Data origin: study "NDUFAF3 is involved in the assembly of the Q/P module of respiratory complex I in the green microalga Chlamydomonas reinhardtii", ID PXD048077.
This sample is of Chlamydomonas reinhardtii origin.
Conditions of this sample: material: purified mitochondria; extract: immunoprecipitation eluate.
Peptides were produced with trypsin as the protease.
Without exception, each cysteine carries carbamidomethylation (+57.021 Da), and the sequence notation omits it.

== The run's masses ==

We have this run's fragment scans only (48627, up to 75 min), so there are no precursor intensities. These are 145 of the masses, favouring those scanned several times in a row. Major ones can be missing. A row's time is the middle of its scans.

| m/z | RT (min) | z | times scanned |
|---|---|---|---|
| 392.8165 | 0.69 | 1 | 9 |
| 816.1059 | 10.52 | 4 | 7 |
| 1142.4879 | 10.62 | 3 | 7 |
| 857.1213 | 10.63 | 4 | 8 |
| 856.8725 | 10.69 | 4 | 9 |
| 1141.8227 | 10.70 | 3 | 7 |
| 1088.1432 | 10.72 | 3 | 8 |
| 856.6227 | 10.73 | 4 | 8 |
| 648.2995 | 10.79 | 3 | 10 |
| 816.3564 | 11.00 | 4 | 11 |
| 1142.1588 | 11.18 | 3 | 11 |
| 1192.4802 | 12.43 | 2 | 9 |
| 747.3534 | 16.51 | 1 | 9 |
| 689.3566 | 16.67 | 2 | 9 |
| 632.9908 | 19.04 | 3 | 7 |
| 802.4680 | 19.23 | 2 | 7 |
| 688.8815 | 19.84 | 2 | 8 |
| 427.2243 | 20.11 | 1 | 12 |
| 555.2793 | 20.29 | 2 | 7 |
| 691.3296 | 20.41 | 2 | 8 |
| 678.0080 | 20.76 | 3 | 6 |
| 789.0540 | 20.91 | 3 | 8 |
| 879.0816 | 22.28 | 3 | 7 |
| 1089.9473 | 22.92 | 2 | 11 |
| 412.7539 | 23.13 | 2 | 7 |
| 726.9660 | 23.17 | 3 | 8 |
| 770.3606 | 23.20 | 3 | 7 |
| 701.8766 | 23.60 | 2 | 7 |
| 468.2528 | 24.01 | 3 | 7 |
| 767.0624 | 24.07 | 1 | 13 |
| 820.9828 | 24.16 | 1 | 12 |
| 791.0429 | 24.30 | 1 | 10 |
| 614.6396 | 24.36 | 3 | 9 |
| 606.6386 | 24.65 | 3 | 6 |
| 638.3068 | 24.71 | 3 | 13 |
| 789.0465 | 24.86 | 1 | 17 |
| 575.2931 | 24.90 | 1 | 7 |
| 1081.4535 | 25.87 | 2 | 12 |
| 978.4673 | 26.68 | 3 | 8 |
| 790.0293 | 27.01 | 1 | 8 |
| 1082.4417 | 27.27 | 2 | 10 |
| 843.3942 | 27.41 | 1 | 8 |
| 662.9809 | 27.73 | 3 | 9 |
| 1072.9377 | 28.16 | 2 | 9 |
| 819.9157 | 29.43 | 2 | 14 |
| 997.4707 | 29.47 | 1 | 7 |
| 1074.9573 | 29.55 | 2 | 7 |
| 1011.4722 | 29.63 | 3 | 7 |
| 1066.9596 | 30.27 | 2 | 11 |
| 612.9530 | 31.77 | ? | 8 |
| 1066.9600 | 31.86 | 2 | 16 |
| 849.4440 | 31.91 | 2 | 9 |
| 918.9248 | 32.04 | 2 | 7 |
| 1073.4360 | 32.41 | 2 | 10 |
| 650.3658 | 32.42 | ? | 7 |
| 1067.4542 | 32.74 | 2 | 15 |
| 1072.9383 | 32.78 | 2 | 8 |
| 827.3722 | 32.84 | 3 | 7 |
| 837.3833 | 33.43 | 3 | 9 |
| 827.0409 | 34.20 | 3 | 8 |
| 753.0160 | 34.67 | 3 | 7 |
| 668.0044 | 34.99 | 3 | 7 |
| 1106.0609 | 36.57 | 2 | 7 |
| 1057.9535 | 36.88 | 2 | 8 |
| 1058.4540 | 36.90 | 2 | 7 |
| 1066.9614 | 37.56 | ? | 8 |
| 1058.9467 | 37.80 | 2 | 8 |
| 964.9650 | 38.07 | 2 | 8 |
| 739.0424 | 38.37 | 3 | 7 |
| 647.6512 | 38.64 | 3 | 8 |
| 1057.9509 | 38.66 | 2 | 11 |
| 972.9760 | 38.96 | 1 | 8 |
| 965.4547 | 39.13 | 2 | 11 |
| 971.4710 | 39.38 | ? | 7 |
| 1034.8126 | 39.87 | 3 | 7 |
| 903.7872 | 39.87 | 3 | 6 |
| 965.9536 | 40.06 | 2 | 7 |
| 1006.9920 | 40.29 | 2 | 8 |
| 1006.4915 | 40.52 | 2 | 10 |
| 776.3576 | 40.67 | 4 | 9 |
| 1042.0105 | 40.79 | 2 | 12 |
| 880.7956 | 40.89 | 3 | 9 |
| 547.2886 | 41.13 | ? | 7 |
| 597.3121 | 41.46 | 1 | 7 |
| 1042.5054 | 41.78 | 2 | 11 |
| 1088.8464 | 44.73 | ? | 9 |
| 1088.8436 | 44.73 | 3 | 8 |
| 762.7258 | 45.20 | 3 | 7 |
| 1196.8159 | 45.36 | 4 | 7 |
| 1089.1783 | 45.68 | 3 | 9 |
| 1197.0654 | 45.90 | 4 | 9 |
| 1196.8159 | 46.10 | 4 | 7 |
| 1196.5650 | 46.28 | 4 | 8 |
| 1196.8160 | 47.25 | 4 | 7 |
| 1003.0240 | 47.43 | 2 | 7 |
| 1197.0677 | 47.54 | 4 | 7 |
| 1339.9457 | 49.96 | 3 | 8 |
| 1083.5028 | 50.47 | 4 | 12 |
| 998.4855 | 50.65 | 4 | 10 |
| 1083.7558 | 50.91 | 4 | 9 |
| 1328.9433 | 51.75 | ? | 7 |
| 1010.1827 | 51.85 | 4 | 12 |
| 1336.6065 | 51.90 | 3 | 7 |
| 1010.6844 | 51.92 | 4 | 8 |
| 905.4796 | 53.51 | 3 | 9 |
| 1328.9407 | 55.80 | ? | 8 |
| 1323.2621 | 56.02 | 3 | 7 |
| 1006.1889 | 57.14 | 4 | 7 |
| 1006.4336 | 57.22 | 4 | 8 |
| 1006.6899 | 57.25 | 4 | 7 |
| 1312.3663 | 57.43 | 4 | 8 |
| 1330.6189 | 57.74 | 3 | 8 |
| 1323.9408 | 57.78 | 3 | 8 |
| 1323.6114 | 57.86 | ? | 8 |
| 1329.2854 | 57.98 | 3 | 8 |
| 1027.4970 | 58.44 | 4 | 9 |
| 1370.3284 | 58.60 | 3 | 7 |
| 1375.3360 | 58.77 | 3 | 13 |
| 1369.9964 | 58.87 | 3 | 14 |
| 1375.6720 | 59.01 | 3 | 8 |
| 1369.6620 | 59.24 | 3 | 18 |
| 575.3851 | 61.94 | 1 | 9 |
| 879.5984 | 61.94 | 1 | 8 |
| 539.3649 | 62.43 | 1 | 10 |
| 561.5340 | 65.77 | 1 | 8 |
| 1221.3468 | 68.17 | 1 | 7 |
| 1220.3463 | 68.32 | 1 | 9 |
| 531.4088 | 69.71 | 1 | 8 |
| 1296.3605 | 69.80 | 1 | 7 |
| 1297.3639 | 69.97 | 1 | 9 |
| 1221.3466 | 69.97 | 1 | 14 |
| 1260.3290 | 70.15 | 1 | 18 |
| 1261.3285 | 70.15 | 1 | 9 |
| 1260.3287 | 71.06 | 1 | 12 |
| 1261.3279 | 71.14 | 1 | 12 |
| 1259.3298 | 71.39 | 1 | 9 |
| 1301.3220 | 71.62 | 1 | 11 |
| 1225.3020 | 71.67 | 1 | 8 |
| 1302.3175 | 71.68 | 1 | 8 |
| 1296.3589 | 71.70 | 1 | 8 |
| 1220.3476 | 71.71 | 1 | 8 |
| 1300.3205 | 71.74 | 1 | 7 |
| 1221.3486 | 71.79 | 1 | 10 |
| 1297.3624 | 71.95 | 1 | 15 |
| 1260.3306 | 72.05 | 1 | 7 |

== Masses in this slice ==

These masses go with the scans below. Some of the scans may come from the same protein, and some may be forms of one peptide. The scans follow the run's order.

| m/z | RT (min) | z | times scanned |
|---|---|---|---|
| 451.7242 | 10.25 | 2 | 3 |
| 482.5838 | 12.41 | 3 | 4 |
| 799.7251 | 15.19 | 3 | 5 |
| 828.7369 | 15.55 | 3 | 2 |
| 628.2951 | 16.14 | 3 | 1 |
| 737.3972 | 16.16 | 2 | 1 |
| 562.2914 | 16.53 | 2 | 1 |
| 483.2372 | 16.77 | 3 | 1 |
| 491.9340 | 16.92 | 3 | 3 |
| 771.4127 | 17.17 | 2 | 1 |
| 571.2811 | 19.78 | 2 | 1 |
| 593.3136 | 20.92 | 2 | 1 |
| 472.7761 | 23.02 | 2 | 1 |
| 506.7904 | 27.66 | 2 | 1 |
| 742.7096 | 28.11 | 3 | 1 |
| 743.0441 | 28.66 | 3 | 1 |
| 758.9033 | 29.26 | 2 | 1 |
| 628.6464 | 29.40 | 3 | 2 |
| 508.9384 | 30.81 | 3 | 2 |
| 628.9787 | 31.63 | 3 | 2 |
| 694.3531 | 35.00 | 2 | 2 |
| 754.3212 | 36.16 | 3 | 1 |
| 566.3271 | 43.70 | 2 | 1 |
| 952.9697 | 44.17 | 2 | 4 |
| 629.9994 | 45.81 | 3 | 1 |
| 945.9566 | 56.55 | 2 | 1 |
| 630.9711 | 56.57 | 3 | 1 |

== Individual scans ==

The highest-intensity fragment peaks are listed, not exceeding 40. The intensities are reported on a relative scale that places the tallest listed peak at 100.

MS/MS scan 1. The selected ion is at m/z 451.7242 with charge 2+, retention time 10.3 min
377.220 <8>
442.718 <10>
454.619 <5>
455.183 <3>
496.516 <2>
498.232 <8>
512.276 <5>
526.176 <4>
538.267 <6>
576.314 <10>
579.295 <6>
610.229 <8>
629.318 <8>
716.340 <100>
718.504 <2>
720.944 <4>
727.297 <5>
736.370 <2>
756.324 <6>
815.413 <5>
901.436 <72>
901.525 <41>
Fragment assignments: 716.340 (y6); 442.718 (parent-H2O(2+)); 377.220 (y3); 629.318 (y5); 756.324 (b7); 815.413 (y7)
Best candidate: SVSDHVMK, probability 98%
Source protein: Uncharacterized protein (CHLRE_17g721300v5, A8J6F2)

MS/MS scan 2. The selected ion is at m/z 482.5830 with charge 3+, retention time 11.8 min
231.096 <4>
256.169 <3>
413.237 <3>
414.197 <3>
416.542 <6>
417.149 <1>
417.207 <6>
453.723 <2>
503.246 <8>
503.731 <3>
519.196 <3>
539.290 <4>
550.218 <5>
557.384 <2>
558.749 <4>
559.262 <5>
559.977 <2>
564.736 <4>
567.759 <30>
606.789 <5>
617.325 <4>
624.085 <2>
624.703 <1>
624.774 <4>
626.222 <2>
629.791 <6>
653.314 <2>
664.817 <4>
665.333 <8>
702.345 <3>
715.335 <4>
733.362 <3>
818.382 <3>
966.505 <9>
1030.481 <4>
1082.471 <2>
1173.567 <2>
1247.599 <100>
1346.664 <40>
Fragment assignments: 1247.599 (y11); 1346.664 (y12); 567.759 (y10(2+)); 665.333 (y12-NH3(2+)); 416.542 (y11(3+)); 558.749 (y10-H2O(2+)); 1030.481 (b9)
Best candidate: VVIMNDKDDVAAR, probability 40%; none of these, probability 60%
Source protein: Rhodanese domain-containing protein (CHLRE_05g247450v5, A0A2K3DS48), if the peptide is right

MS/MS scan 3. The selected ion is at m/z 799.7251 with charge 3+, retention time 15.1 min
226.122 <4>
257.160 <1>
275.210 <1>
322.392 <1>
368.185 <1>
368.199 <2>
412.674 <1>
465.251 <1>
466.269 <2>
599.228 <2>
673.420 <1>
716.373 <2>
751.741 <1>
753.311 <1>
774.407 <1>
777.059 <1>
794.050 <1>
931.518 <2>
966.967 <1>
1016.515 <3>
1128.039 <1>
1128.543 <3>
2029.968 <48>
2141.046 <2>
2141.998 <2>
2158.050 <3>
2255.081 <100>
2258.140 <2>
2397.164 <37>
Fragment assignments: 2255.081 (y24); 2029.968 (y22); 2397.164 (parent); 1128.543 (y24(2+) 13C); 2158.050 (y23); 466.269 (y10(2+)); 716.373 (y16(2+)); 368.199 (b4); 931.518 (y10); 673.420 (y6); 966.967 (y21(2+)); 275.210 (y2); 465.251 (b5); 1128.039 (y24(2+)); 794.050 (parent-NH3(3+))
Best candidate: AAPQPAEDADAGPSTSGGGSGVIEKK, probability 90%
Source protein: cysteine desulfurase (CHLRE_02g146250v5, A0A2K3E3W0)

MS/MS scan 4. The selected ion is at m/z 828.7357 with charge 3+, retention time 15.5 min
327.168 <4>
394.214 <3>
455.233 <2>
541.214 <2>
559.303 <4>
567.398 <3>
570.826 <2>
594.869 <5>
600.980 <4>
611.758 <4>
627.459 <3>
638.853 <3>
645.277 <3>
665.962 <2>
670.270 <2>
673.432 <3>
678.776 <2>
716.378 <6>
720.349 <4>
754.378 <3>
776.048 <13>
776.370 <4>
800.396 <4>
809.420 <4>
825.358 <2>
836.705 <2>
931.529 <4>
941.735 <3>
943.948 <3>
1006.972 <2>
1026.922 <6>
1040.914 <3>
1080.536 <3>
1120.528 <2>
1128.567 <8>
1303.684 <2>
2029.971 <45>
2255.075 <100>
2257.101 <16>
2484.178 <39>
Compared with scan 3, the neutral mass is about 87.03 Da heavier. Shared peaks include that scan's y6, y10, y16(2+), y22 and y24. Moved by the same mass: scan 3's b4 to 455.233 (b5 here).
Fragment assignments: 2255.075 (y24); 2029.971 (y22); 776.048 (y25(3+)); 716.378 (y16(2+)); 931.529 (y10); 800.396 (y18-H2O(2+)); 327.168 (b4); 809.420 (y18(2+)); 673.432 (y6); 455.233 (b5); 1303.684 (y14); 1006.972 (y22-NH3(2+))
Best candidate: SAAPQPAEDADAGPSTSGGGSGVIEKK, probability 90%
Source protein: cysteine desulfurase (CHLRE_02g146250v5, A0A2K3E3W0)

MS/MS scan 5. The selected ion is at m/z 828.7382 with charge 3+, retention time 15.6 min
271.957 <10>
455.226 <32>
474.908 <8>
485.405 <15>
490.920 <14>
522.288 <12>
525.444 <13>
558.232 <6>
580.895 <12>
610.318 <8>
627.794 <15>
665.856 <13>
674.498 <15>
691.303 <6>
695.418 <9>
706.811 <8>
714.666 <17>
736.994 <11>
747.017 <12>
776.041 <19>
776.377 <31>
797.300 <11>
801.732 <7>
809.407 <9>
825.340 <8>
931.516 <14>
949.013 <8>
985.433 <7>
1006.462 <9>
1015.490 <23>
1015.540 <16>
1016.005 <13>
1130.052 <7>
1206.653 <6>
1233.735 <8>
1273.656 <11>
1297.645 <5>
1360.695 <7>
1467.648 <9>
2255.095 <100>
Same precursor as scan 4 and at about the same time. Recurring here: scan 4's b5, y10, y18(2+), y24 and y25(3+).
Fragment assignments: 2255.095 (y24); 455.226 (b5); 776.377 (y25(3+) 13C); 1015.490 (y22(2+)); 776.041 (y25(3+)); 931.516 (y10); 1006.462 (y22-H2O(2+)); 809.407 (y18(2+)); 1360.695 (y15); 1206.653 (y13)
Best candidate: SAAPQPAEDADAGPSTSGGGSGVIEKK, probability 60%; none of these, probability 40%
Source protein: cysteine desulfurase (CHLRE_02g146250v5, A0A2K3E3W0), if the peptide is right

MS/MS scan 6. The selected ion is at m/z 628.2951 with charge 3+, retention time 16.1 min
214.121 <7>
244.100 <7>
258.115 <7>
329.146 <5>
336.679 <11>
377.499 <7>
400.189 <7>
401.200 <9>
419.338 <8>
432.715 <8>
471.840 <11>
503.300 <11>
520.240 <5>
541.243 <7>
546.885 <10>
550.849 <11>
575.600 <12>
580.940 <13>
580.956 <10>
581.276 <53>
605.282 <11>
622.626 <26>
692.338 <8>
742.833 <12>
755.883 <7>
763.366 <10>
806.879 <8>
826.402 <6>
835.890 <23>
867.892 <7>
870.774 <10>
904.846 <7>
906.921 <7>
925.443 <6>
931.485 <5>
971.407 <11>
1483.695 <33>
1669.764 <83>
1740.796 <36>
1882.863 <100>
Fragment assignments: 1669.764 (y15); 1740.796 (y16); 1483.695 (y13); 622.626 (parent-NH3(3+)); 580.940 (y16(3+)); 503.300 (y4); 806.879 (y14(2+)); 400.189 (b5); 214.121 (b3); 931.485 (y8); 329.146 (AAGE internal)
Best candidate: AAAGETCGPHELGEVQTR, probability 90%
Source protein: AMP-dependent synthetase/ligase domain-containing protein (CHLRE_01g030900v5, A0A2K3E6U7)

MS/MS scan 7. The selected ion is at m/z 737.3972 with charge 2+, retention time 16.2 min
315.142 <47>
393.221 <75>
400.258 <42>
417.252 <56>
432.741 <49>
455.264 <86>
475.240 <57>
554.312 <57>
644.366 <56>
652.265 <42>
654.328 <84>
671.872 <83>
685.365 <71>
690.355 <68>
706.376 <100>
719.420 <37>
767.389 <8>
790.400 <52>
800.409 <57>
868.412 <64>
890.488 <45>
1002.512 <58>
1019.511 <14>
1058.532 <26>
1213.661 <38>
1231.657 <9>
Fragment assignments: 455.264 (b4); 671.872 (y12-NH3(2+)); 393.221 (y7-H2O(2+)); 690.355 (y6); 1002.512 (y9-NH3); 475.240 (SLHH internal); 890.488 (y8); 1213.661 (y11-H2O); 1058.532 (b9); 1019.511 (y9); 1231.657 (y11); 767.389 (b7-NH3)
Best candidate: NQVLESLHHTPAK, probability 90%
Source protein: Uncharacterized protein (CHLRE_17g721300v5, A8J6F2)

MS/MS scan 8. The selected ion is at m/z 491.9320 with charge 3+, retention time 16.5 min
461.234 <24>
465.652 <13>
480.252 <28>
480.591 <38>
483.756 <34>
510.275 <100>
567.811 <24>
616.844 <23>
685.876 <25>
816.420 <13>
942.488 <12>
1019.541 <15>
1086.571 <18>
Fragment assignments: 510.275 (y9(2+)); 461.234 (b8(2+)); 1019.541 (y9)
Best candidate: NQVLESLHHTPAK, probability 60%; none of these, probability 40%
Source protein: Uncharacterized protein (CHLRE_17g721300v5, A8J6F2), if the peptide is right

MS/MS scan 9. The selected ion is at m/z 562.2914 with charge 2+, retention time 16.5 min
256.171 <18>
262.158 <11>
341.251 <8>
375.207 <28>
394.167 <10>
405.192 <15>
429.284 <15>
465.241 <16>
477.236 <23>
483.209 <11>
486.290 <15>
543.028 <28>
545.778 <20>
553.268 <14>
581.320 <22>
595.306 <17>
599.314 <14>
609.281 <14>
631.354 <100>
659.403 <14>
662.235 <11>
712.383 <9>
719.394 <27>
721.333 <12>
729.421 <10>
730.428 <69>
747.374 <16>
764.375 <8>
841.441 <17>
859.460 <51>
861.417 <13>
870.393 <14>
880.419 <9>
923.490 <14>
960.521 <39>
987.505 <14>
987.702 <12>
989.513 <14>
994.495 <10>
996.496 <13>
Fragment assignments: 631.354 (y5); 730.428 (y6); 859.460 (y7); 960.521 (y8); 841.441 (y7-H2O); 394.167 (b3)
Best candidate: YTEVQNTLR, probability 99%
Source protein: Large ribosomal subunit protein uL29m (CHLREDRAFT_143749, A0ABF7PHG6)

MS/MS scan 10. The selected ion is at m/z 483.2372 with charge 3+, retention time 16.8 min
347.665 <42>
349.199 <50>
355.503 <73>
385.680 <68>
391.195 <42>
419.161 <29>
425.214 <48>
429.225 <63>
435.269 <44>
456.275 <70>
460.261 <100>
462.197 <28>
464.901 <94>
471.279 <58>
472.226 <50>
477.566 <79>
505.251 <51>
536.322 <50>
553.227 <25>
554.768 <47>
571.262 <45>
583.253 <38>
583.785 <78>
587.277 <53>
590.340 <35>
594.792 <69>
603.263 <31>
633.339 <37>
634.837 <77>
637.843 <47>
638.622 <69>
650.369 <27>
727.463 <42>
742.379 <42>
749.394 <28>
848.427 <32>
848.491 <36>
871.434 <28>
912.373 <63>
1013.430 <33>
Fragment assignments: 477.566 (parent-NH3(3+)); 912.373 (b9); 536.322 (y4); 435.269 (y3); 583.253 (b6); 633.339 (y5-NH3); 1013.430 (b10); 848.427 (y7-NH3); 650.369 (y5)
Best candidate: ASSHAENTNTFLR, probability 80%; none of these, probability 20%
Source protein: Glutamate dehydrogenase (CHLRE_05g232150v5, A0A2K3DS23), if the peptide is right

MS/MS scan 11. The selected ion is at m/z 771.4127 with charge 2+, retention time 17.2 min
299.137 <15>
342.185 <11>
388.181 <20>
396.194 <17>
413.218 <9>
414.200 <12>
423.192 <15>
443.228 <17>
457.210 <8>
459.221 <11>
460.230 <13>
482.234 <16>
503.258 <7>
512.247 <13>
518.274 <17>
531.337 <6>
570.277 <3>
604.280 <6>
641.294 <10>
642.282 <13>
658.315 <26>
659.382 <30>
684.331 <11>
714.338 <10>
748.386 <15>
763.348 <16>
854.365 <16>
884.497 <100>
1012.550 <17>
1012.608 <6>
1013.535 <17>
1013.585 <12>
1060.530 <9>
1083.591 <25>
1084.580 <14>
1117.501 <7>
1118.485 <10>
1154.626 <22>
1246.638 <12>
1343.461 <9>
Fragment assignments: 884.497 (y8); 659.382 (y6); 658.315 (b8); 1083.591 (y10); 1154.626 (y11); 388.181 (b5); 1012.550 (y9); 482.234 (QPQQ internal); 299.137 (b4-H2O); 512.247 (b7-H2O); 459.221 (b6); 641.294 (b8-NH3)
Best candidate: SAASAAAQPQQLATAR, probability 90%
Source protein: Uncharacterized protein (CHLRE_04g215250v5, A0A2K3DTS5)

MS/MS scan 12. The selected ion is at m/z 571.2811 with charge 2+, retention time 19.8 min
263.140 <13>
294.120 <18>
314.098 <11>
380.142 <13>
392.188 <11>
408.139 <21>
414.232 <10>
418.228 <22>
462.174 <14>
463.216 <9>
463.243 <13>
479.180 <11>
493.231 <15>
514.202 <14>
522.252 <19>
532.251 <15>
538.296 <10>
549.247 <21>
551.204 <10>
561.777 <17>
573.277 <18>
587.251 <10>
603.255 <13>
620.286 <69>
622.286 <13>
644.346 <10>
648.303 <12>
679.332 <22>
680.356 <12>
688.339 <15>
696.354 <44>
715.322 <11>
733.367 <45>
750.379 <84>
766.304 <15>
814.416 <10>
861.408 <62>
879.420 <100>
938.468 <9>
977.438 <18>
Fragment assignments: 879.420 (y8); 750.379 (y7); 861.408 (y8-H2O); 418.228 (y4); 679.332 (y6); 977.438 (b9-H2O); 263.140 (b2); 392.188 (b3); 463.216 (b4)
Best candidate: VYEAFNPSSK, probability 90%
Source protein: Uncharacterized protein (CHLRE_17g721300v5, A8J6F2)
Probable second peptide in the scan: YDEIANEMR, 2+, precursor 570.75. Ions: 408.139 (b3); 549.247 (y4); 620.286 (y5); 733.367 (y6)

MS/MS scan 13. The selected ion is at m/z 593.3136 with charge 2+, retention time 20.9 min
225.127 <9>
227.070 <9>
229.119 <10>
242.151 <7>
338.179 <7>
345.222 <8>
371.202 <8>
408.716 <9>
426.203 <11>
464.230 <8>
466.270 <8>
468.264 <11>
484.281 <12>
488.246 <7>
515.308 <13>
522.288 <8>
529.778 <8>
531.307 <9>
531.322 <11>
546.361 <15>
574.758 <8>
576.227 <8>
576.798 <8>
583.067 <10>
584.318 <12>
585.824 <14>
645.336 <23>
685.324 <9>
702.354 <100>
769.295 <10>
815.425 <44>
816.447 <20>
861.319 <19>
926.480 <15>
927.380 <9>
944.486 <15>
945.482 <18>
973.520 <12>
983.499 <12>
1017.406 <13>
Fragment assignments: 702.354 (y8); 815.425 (y9); 645.336 (y7); 926.480 (y10-H2O); 944.486 (y10); 484.281 (b5); 584.318 (parent-H2O(2+)); 229.119 (VE internal); 685.324 (y8-NH3); 371.202 (b4); 522.288 (y11(2+)); 345.222 (y3); 464.230 (y10-NH3(2+)); 466.270 (b5-H2O); 242.151 (b3)
Best candidate: AAVELGDGGAAVR, probability 99%
Source protein: Uncharacterized protein (CHLRE_03g211409v5, A0A2K3DZV7)

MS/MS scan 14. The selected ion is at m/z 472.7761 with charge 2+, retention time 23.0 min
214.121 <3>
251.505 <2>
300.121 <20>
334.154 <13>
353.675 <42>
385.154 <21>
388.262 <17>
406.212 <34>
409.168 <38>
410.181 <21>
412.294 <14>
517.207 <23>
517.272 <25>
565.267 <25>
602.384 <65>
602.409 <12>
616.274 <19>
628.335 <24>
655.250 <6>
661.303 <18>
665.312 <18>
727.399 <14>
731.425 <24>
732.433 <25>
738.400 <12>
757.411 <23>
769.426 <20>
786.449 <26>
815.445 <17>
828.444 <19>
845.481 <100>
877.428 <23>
Fragment assignments: 845.481 (y8); 602.384 (y6); 731.425 (y7); 828.444 (y8-NH3); 388.262 (y4); 727.399 (b7); 412.294 (LGIK internal); 214.121 (b2)
Best candidate: VNETLGIKA, probability 98%
Source protein: NAD(P) transhydrogenase, mitochondrial (CHLRE_01g054500v5, A8JCP5)

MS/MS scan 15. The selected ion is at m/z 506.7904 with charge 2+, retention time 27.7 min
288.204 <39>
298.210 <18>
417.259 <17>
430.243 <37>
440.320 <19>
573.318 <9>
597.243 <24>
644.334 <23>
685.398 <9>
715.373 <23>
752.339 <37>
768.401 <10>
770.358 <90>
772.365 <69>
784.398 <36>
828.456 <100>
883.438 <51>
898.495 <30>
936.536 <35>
Fragment assignments: 828.456 (y8); 430.243 (y4); 644.334 (y6); 715.373 (y7); 298.210 (b3)
Best candidate: ALLAVDPSAR, probability 85%; none of these, probability 15%
Source protein: Protein kinase domain-containing protein (CHLRE_12g538300v5, A0A2K3D5B0)

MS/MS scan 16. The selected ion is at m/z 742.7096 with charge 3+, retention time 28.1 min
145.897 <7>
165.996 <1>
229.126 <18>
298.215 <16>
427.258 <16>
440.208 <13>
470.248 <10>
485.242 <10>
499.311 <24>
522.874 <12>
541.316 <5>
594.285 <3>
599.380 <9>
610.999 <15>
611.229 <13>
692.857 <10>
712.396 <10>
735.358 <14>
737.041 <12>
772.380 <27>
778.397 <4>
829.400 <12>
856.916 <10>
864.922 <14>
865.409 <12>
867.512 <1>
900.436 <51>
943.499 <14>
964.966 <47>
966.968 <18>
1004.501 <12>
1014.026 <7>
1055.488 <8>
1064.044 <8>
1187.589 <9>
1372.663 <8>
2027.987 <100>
Fragment assignments: 2027.987 (y19); 900.436 (y17(2+)); 964.966 (y18(2+)); 772.380 (y14(2+)); 427.258 (b4); 298.215 (b3); 864.922 (y16(2+)); 735.358 (y13-NH3(2+)); 829.400 (y15(2+)); 737.041 (parent-NH3(3+)); 1187.589 (y10); 1064.044 (y20(2+)); 1372.663 (y12-NH3); 541.316 (y4-H2O); 594.285 (y10(2+))
Best candidate: VVVEAANGPTTPEGDMVLRDR, probability 90%
Source protein: Glutamate dehydrogenase (CHLRE_05g232150v5, A0A2K3DS23)

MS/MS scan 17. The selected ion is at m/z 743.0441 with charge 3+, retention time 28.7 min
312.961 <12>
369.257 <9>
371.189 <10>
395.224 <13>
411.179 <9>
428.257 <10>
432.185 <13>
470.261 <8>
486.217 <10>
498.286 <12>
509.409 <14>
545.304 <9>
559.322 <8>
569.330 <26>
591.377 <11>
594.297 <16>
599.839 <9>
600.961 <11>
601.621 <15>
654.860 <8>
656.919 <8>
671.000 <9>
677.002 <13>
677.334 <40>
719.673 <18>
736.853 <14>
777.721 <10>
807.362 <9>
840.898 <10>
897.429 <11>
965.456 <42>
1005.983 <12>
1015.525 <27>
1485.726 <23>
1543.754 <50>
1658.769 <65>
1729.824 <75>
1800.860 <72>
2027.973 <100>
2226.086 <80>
Fragment assignments: 1729.824 (y16); 1800.860 (y17); 1658.769 (y15); 1543.754 (y14); 965.456 (y18(2+)); 569.330 (b6); 594.297 (y10(2+)); 395.224 (y6(2+)); 498.286 (b5); 1005.983 (y19-H2O(2+))
Best candidate: VVVEAAN(deam)GPTTPEGDMVLRDR, probability 85%; none of these, probability 15%
Source protein: Glutamate dehydrogenase (CHLRE_05g232150v5, A0A2K3DS23)

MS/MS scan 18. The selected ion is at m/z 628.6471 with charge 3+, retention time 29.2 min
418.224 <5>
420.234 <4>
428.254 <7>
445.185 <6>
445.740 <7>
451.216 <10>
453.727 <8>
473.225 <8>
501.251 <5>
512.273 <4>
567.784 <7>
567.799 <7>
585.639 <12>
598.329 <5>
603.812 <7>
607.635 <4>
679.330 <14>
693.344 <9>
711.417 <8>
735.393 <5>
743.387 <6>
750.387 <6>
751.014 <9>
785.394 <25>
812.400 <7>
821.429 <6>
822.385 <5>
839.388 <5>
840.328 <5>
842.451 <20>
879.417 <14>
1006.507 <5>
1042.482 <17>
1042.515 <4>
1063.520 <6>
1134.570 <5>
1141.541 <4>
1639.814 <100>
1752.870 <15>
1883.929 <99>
Compared with scan 12, this peptide measures about 742.37 Da heavier. Recurring here: that scan's y4, y6, y7 and y8. Moved by the same mass: that scan's b3 to 1134.570 (b10 here).
Fragment assignments: 1639.814 (y15); 1883.929 (parent); 842.451 (b8); 1042.482 (y9); 1752.870 (y16); 679.330 (y6); 879.417 (y8); 567.784 (b10(2+)); 743.387 (b7); 750.387 (y7); 418.224 (y4); 1134.570 (b10); 501.251 (b5); 1141.541 (y10)
Best candidate: MLAANNKVYEAFNPSSK, probability 99%
Source protein: Uncharacterized protein (CHLRE_17g721300v5, A8J6F2)

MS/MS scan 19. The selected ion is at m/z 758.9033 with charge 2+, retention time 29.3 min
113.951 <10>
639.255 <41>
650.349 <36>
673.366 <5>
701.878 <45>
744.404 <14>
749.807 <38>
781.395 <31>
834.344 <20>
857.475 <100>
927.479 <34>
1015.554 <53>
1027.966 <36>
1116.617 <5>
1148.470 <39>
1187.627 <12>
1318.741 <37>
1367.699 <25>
Fragment assignments: 857.475 (y7); 1015.554 (y9); 927.479 (y8-NH3); 744.404 (y6); 1187.627 (y11); 673.366 (y5); 1116.617 (y10)
Best candidate: LSEATASLAELQQR, probability 90%
Source protein: Uncharacterized protein (CHLRE_17g741750v5, A0A2K3CRT1)

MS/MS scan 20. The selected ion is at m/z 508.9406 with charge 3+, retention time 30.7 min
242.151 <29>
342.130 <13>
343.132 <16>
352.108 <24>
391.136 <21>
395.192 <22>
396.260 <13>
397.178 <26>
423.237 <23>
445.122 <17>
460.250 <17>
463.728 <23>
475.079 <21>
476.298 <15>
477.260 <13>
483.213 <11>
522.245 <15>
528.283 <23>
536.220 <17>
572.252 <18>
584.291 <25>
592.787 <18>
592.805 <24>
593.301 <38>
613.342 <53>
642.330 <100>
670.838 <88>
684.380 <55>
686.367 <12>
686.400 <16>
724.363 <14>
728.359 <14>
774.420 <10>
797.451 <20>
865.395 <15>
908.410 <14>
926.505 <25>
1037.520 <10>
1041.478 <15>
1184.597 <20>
Fragment assignments: 642.330 (y11(2+)); 670.838 (y12(2+)); 684.380 (y6); 613.342 (y5); 242.151 (b3); 926.505 (y8); 584.291 (y10-NH3(2+)); 592.805 (y10(2+)); 528.283 (y9(2+)); 423.237 (LAHT internal); 1184.597 (y10); 797.451 (y7); 728.359 (b7); 1037.520 (y9-H2O)
Best candidate: ALGVEEELAHTSIR, probability 99%
Source protein: cysteine desulfurase (CHLRE_02g146250v5, A0A2K3E3W0)

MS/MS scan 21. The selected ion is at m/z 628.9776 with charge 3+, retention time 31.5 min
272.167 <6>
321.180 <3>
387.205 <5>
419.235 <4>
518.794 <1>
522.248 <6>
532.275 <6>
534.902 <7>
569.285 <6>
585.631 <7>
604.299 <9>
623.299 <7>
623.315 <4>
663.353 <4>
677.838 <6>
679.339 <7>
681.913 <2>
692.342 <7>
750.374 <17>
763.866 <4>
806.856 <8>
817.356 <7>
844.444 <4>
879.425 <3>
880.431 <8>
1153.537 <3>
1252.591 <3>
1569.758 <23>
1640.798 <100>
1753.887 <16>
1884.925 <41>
Relative to scan 18, the neutral mass is about 0.99 Da heavier. Recurring here: that scan's y6, y7 and y8. Shifted by that mass: scan 18's y15 to 1640.798, y16 to 1753.887.
Fragment assignments: 1640.798 (y15); 1884.925 (parent); 1569.758 (y14); 750.374 (y7); 1753.887 (y16); 692.342 (y12(2+)); 623.299 (parent-NH3(3+)); 679.339 (y6); 532.275 (y5); 387.205 (b4); 321.180 (y3); 879.425 (y8)
Best candidate: MLAAN(deam)NKVYEAFNPSSK, probability 75%; MLAANN(deam)KVYEAFNPSSK, probability 20%
Too few site-determining ions to place the modification firmly.
Source protein: Uncharacterized protein (CHLRE_17g721300v5, A8J6F2)

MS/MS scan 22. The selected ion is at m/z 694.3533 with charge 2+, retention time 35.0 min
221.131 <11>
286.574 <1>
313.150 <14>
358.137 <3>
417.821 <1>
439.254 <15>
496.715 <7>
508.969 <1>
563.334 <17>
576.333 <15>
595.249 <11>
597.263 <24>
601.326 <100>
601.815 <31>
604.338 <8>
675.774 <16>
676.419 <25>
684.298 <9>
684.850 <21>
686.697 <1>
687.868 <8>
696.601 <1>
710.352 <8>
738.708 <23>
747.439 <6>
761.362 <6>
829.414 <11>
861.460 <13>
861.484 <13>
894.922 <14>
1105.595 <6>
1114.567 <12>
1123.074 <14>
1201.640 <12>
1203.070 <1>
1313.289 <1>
Fragment assignments: 601.326 (y12(2+)); 676.419 (y6); 563.334 (y5); 1201.640 (y12); 358.137 (GGEN internal)
Best candidate: DAPGGENALAFAVR, probability 90%
Source protein: Uncharacterized protein (CHLRE_04g215250v5, A0A2K3DTS5)

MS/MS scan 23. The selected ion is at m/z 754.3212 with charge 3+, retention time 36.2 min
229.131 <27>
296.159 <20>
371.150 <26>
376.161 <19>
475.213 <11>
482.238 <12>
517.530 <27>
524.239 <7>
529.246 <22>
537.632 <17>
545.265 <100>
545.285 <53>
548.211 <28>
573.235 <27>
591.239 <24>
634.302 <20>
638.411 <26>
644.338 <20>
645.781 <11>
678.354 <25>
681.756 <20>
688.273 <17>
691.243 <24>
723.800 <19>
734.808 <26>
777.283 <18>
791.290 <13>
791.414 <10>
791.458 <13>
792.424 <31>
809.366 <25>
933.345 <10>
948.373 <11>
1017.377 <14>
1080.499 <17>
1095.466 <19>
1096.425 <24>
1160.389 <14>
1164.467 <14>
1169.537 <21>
Fragment assignments: 545.265 (y5); 573.235 (b5); 229.131 (y2-NH3); 644.338 (y6); 688.273 (b6); 1164.467 (b10-H2O); 948.373 (b8); 791.414 (y7)
Best candidate: CVQNADMEFSQCFVPDSAR, probability 90%
Source protein: Acyl-CoA oxidase (CHLRE_16g695100v5, A0A2K3CS90)

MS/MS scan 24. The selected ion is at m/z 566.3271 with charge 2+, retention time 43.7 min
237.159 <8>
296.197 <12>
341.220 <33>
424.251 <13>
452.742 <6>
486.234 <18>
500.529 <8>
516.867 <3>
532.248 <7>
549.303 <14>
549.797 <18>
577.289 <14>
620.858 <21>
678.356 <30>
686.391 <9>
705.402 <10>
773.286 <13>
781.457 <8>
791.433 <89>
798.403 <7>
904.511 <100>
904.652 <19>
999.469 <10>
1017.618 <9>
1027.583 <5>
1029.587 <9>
Fragment assignments: 904.511 (y8); 791.433 (y7); 341.220 (b3); 678.356 (y6); 1017.618 (y9); 798.403 (b7-NH3)
Best candidate: NLLLTEMGLK, probability 90%
Source protein: Large ribosomal subunit protein uL29m (CHLREDRAFT_143749, A0ABF7PHG6)

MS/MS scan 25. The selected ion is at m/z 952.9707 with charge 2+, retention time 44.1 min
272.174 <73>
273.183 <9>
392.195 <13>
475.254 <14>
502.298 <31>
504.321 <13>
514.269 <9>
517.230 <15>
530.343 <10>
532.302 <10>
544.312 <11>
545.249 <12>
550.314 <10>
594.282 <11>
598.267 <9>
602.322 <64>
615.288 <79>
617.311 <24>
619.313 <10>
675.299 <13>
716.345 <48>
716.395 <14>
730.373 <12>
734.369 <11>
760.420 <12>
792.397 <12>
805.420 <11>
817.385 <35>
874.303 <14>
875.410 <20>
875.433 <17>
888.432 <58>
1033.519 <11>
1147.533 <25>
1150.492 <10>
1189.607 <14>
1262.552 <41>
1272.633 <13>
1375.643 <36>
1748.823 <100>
Fragment assignments: 1748.823 (y15); 615.288 (y5); 272.174 (y2); 602.322 (PLYLD internal); 888.432 (y8); 716.345 (y6); 1262.552 (y11); 1375.643 (y12); 817.385 (y7); 1147.533 (y10); 1189.607 (b11); 1272.633 (b12-H2O); 598.267 (y5-NH3)
Best candidate: GVPLYLDMQATTPMDPR, probability 99%
Source protein: cysteine desulfurase (CHLRE_02g146250v5, A0A2K3E3W0)

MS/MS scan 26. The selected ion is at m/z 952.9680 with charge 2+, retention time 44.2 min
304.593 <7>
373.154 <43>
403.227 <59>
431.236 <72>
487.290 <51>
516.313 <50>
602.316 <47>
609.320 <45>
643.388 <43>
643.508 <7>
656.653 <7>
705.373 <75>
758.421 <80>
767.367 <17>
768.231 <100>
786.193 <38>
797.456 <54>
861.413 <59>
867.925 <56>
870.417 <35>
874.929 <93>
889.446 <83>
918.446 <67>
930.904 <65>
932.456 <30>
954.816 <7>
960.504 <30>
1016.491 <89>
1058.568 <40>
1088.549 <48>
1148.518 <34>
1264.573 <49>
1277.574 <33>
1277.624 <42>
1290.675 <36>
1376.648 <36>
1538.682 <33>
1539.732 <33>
Fragment assignments: 874.929 (y15(2+)); 1016.491 (y9); 889.446 (b8); 758.421 (b7); 1088.549 (b10); 643.388 (b6); 1290.675 (b12); 870.417 (y8-H2O); 1538.682 (y13)
Best candidate: GVPLYLDMQATTPMDPR, probability 90%
Source protein: cysteine desulfurase (CHLRE_02g146250v5, A0A2K3E3W0)

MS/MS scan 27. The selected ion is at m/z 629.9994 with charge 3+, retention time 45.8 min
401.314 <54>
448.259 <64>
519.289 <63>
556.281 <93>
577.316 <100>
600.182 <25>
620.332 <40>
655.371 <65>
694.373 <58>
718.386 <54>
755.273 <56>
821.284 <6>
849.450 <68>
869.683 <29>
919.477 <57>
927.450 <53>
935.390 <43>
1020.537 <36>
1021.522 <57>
Fragment assignments: 556.281 (b7); 448.259 (y4); 519.289 (y5); 919.477 (y9); 620.332 (y6); 1020.537 (y10)
Best candidate: AAAEAAAQALTADLTAATTR, probability 90%
Source protein: Uncharacterized protein (CHLRE_17g741750v5, A0A2K3CRT1)

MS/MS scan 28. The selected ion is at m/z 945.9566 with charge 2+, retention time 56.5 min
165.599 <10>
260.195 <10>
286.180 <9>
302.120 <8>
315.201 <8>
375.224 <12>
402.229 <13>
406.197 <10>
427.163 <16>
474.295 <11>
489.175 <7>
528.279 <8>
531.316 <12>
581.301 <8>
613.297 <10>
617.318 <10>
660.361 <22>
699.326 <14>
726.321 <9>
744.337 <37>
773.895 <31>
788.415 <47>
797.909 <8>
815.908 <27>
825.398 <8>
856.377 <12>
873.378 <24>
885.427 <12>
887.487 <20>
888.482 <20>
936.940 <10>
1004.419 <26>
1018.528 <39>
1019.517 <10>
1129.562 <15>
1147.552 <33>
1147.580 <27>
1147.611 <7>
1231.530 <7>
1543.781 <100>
Fragment assignments: 1543.781 (y13); 788.415 (y7); 1018.528 (y9); 744.337 (b6); 815.908 (y14(2+)); 1147.580 (y10); 1004.419 (b8); 873.378 (b7); 660.361 (y6); 887.487 (y8); 427.163 (b4-H2O); 1129.562 (y10-H2O); 531.316 (y5); 375.224 (y3); 474.295 (y4); 260.195 (y2); 936.940 (parent-H2O(2+)); 726.321 (b6-H2O); 1231.530 (b10)
Best candidate: EMSPLWEMVQEGVDIK, probability 99%
Source protein: cysteine desulfurase (CHLRE_02g146250v5, A0A2K3E3W0)

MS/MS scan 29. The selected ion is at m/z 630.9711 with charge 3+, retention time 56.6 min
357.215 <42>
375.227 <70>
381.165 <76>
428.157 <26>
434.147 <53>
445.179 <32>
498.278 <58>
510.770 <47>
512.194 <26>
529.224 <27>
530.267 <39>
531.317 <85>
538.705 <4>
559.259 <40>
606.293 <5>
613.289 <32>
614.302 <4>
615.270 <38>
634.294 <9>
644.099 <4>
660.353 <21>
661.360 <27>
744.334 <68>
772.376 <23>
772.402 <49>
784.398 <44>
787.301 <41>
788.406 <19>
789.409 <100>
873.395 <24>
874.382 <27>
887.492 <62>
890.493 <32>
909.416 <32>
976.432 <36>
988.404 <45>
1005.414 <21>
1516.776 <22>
The same neutral mass as scan 28, at another charge and at about the same time. Recurring here: that scan's b6, b7, y3, y5, y6 and y8.
Fragment assignments: 531.317 (y5); 375.227 (y3); 744.334 (b6); 887.492 (y8); 772.402 (y13(2+)); 357.215 (y3-H2O); 445.179 (b4); 873.395 (b7); 660.353 (y6)
Best candidate: EMSPLWEMVQEGVDIK, probability 98%
Source protein: cysteine desulfurase (CHLRE_02g146250v5, A0A2K3E3W0)

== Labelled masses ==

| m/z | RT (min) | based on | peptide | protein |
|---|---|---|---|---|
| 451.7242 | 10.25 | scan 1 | SVSDHVMK | Uncharacterized protein (A8J6F2) |
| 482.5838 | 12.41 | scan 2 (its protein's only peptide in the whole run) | VVIMNDKDDVAAR (only a guess) | Rhodanese domain-containing protein (A0A2K3DS48), if the peptide is right (rests on one peptide) |
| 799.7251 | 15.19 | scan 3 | AAPQPAEDADAGPSTSGGGSGVIEKK | cysteine desulfurase (A0A2K3E3W0) |
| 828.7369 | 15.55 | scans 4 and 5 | SAAPQPAEDADAGPSTSGGGSGVIEKK | cysteine desulfurase (A0A2K3E3W0) |
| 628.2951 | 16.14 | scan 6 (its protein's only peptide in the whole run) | AAAGETCGPHELGEVQTR | AMP-dependent synthetase/ligase domain-containing protein (A0A2K3E6U7) (rests on one peptide) |
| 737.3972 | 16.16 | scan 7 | NQVLESLHHTPAK | Uncharacterized protein (A8J6F2) |
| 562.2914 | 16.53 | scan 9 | YTEVQNTLR | Large ribosomal subunit protein uL29m (A0ABF7PHG6) |
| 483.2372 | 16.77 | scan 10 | ASSHAENTNTFLR (uncertain) | Glutamate dehydrogenase (A0A2K3DS23), if the peptide is right |
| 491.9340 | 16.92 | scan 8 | NQVLESLHHTPAK (uncertain) | Uncharacterized protein (A8J6F2), if the peptide is right |
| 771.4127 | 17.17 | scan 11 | SAASAAAQPQQLATAR | Uncharacterized protein (A0A2K3DTS5) |
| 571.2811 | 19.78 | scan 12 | VYEAFNPSSK | Uncharacterized protein (A8J6F2) |
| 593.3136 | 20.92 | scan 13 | AAVELGDGGAAVR | Uncharacterized protein (A0A2K3DZV7) |
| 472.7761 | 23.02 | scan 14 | VNETLGIKA | NAD(P) transhydrogenase, mitochondrial (A8JCP5) |
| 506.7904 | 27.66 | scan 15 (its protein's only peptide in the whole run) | ALLAVDPSAR | Protein kinase domain-containing protein (A0A2K3D5B0) (rests on one peptide) |
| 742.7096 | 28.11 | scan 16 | VVVEAANGPTTPEGDMVLRDR | Glutamate dehydrogenase (A0A2K3DS23) |
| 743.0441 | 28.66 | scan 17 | VVVEAAN(deam)GPTTPEGDMVLRDR | Glutamate dehydrogenase (A0A2K3DS23) |
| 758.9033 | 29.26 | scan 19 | LSEATASLAELQQR | Uncharacterized protein (A0A2K3CRT1) |
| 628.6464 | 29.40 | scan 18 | MLAANNKVYEAFNPSSK | Uncharacterized protein (A8J6F2) |
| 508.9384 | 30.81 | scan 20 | ALGVEEELAHTSIR | cysteine desulfurase (A0A2K3E3W0) |
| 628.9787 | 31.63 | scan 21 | MLAAN(deam)NKVYEAFNPSSK (site uncertain) | Uncharacterized protein (A8J6F2) |
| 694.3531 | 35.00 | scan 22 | DAPGGENALAFAVR | Uncharacterized protein (A0A2K3DTS5) |
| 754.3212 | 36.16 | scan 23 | CVQNADMEFSQCFVPDSAR | Acyl-CoA oxidase (A0A2K3CS90) |
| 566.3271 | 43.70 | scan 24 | NLLLTEMGLK | Large ribosomal subunit protein uL29m (A0ABF7PHG6) |
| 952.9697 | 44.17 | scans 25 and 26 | GVPLYLDMQATTPMDPR | cysteine desulfurase (A0A2K3E3W0) |
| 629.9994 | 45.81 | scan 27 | AAAEAAAQALTADLTAATTR | Uncharacterized protein (A0A2K3CRT1) |
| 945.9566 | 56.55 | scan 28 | EMSPLWEMVQEGVDIK | cysteine desulfurase (A0A2K3E3W0) |
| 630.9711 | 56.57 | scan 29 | EMSPLWEMVQEGVDIK | cysteine desulfurase (A0A2K3E3W0) |

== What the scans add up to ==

- Scans 1, 7, 12, 18 and 21: 4 peptides of Uncharacterized protein (CHLRE_17g721300v5, A8J6F2). These scans cover residues 74-111 of its 123 residues. Scan 8 may belong here too.
- Scans 3, 4, 20, 25, 26, 28 and 29: 5 peptides of cysteine desulfurase (CHLRE_02g146250v5, A0A2K3E3W0). These scans cover residues 29-55, 61-77, 401-414 and 442-457 of its 464 residues. Scan 5 may belong here too.
- Scans 9 and 24: 2 peptides of Large ribosomal subunit protein uL29m (CHLREDRAFT_143749, A0ABF7PHG6). These scans cover residues 51-60 and 90-98 of its 127 residues.
- Scans 11 and 22: 2 peptides of Uncharacterized protein (CHLRE_04g215250v5, A0A2K3DTS5). These scans cover residues 144-159 and 1212-1225 of its 2462 residues.
- Scans 19 and 27: 2 peptides of Uncharacterized protein (CHLRE_17g741750v5, A0A2K3CRT1). These scans cover residues 1284-1297 and 1712-1731 of its 3500 residues.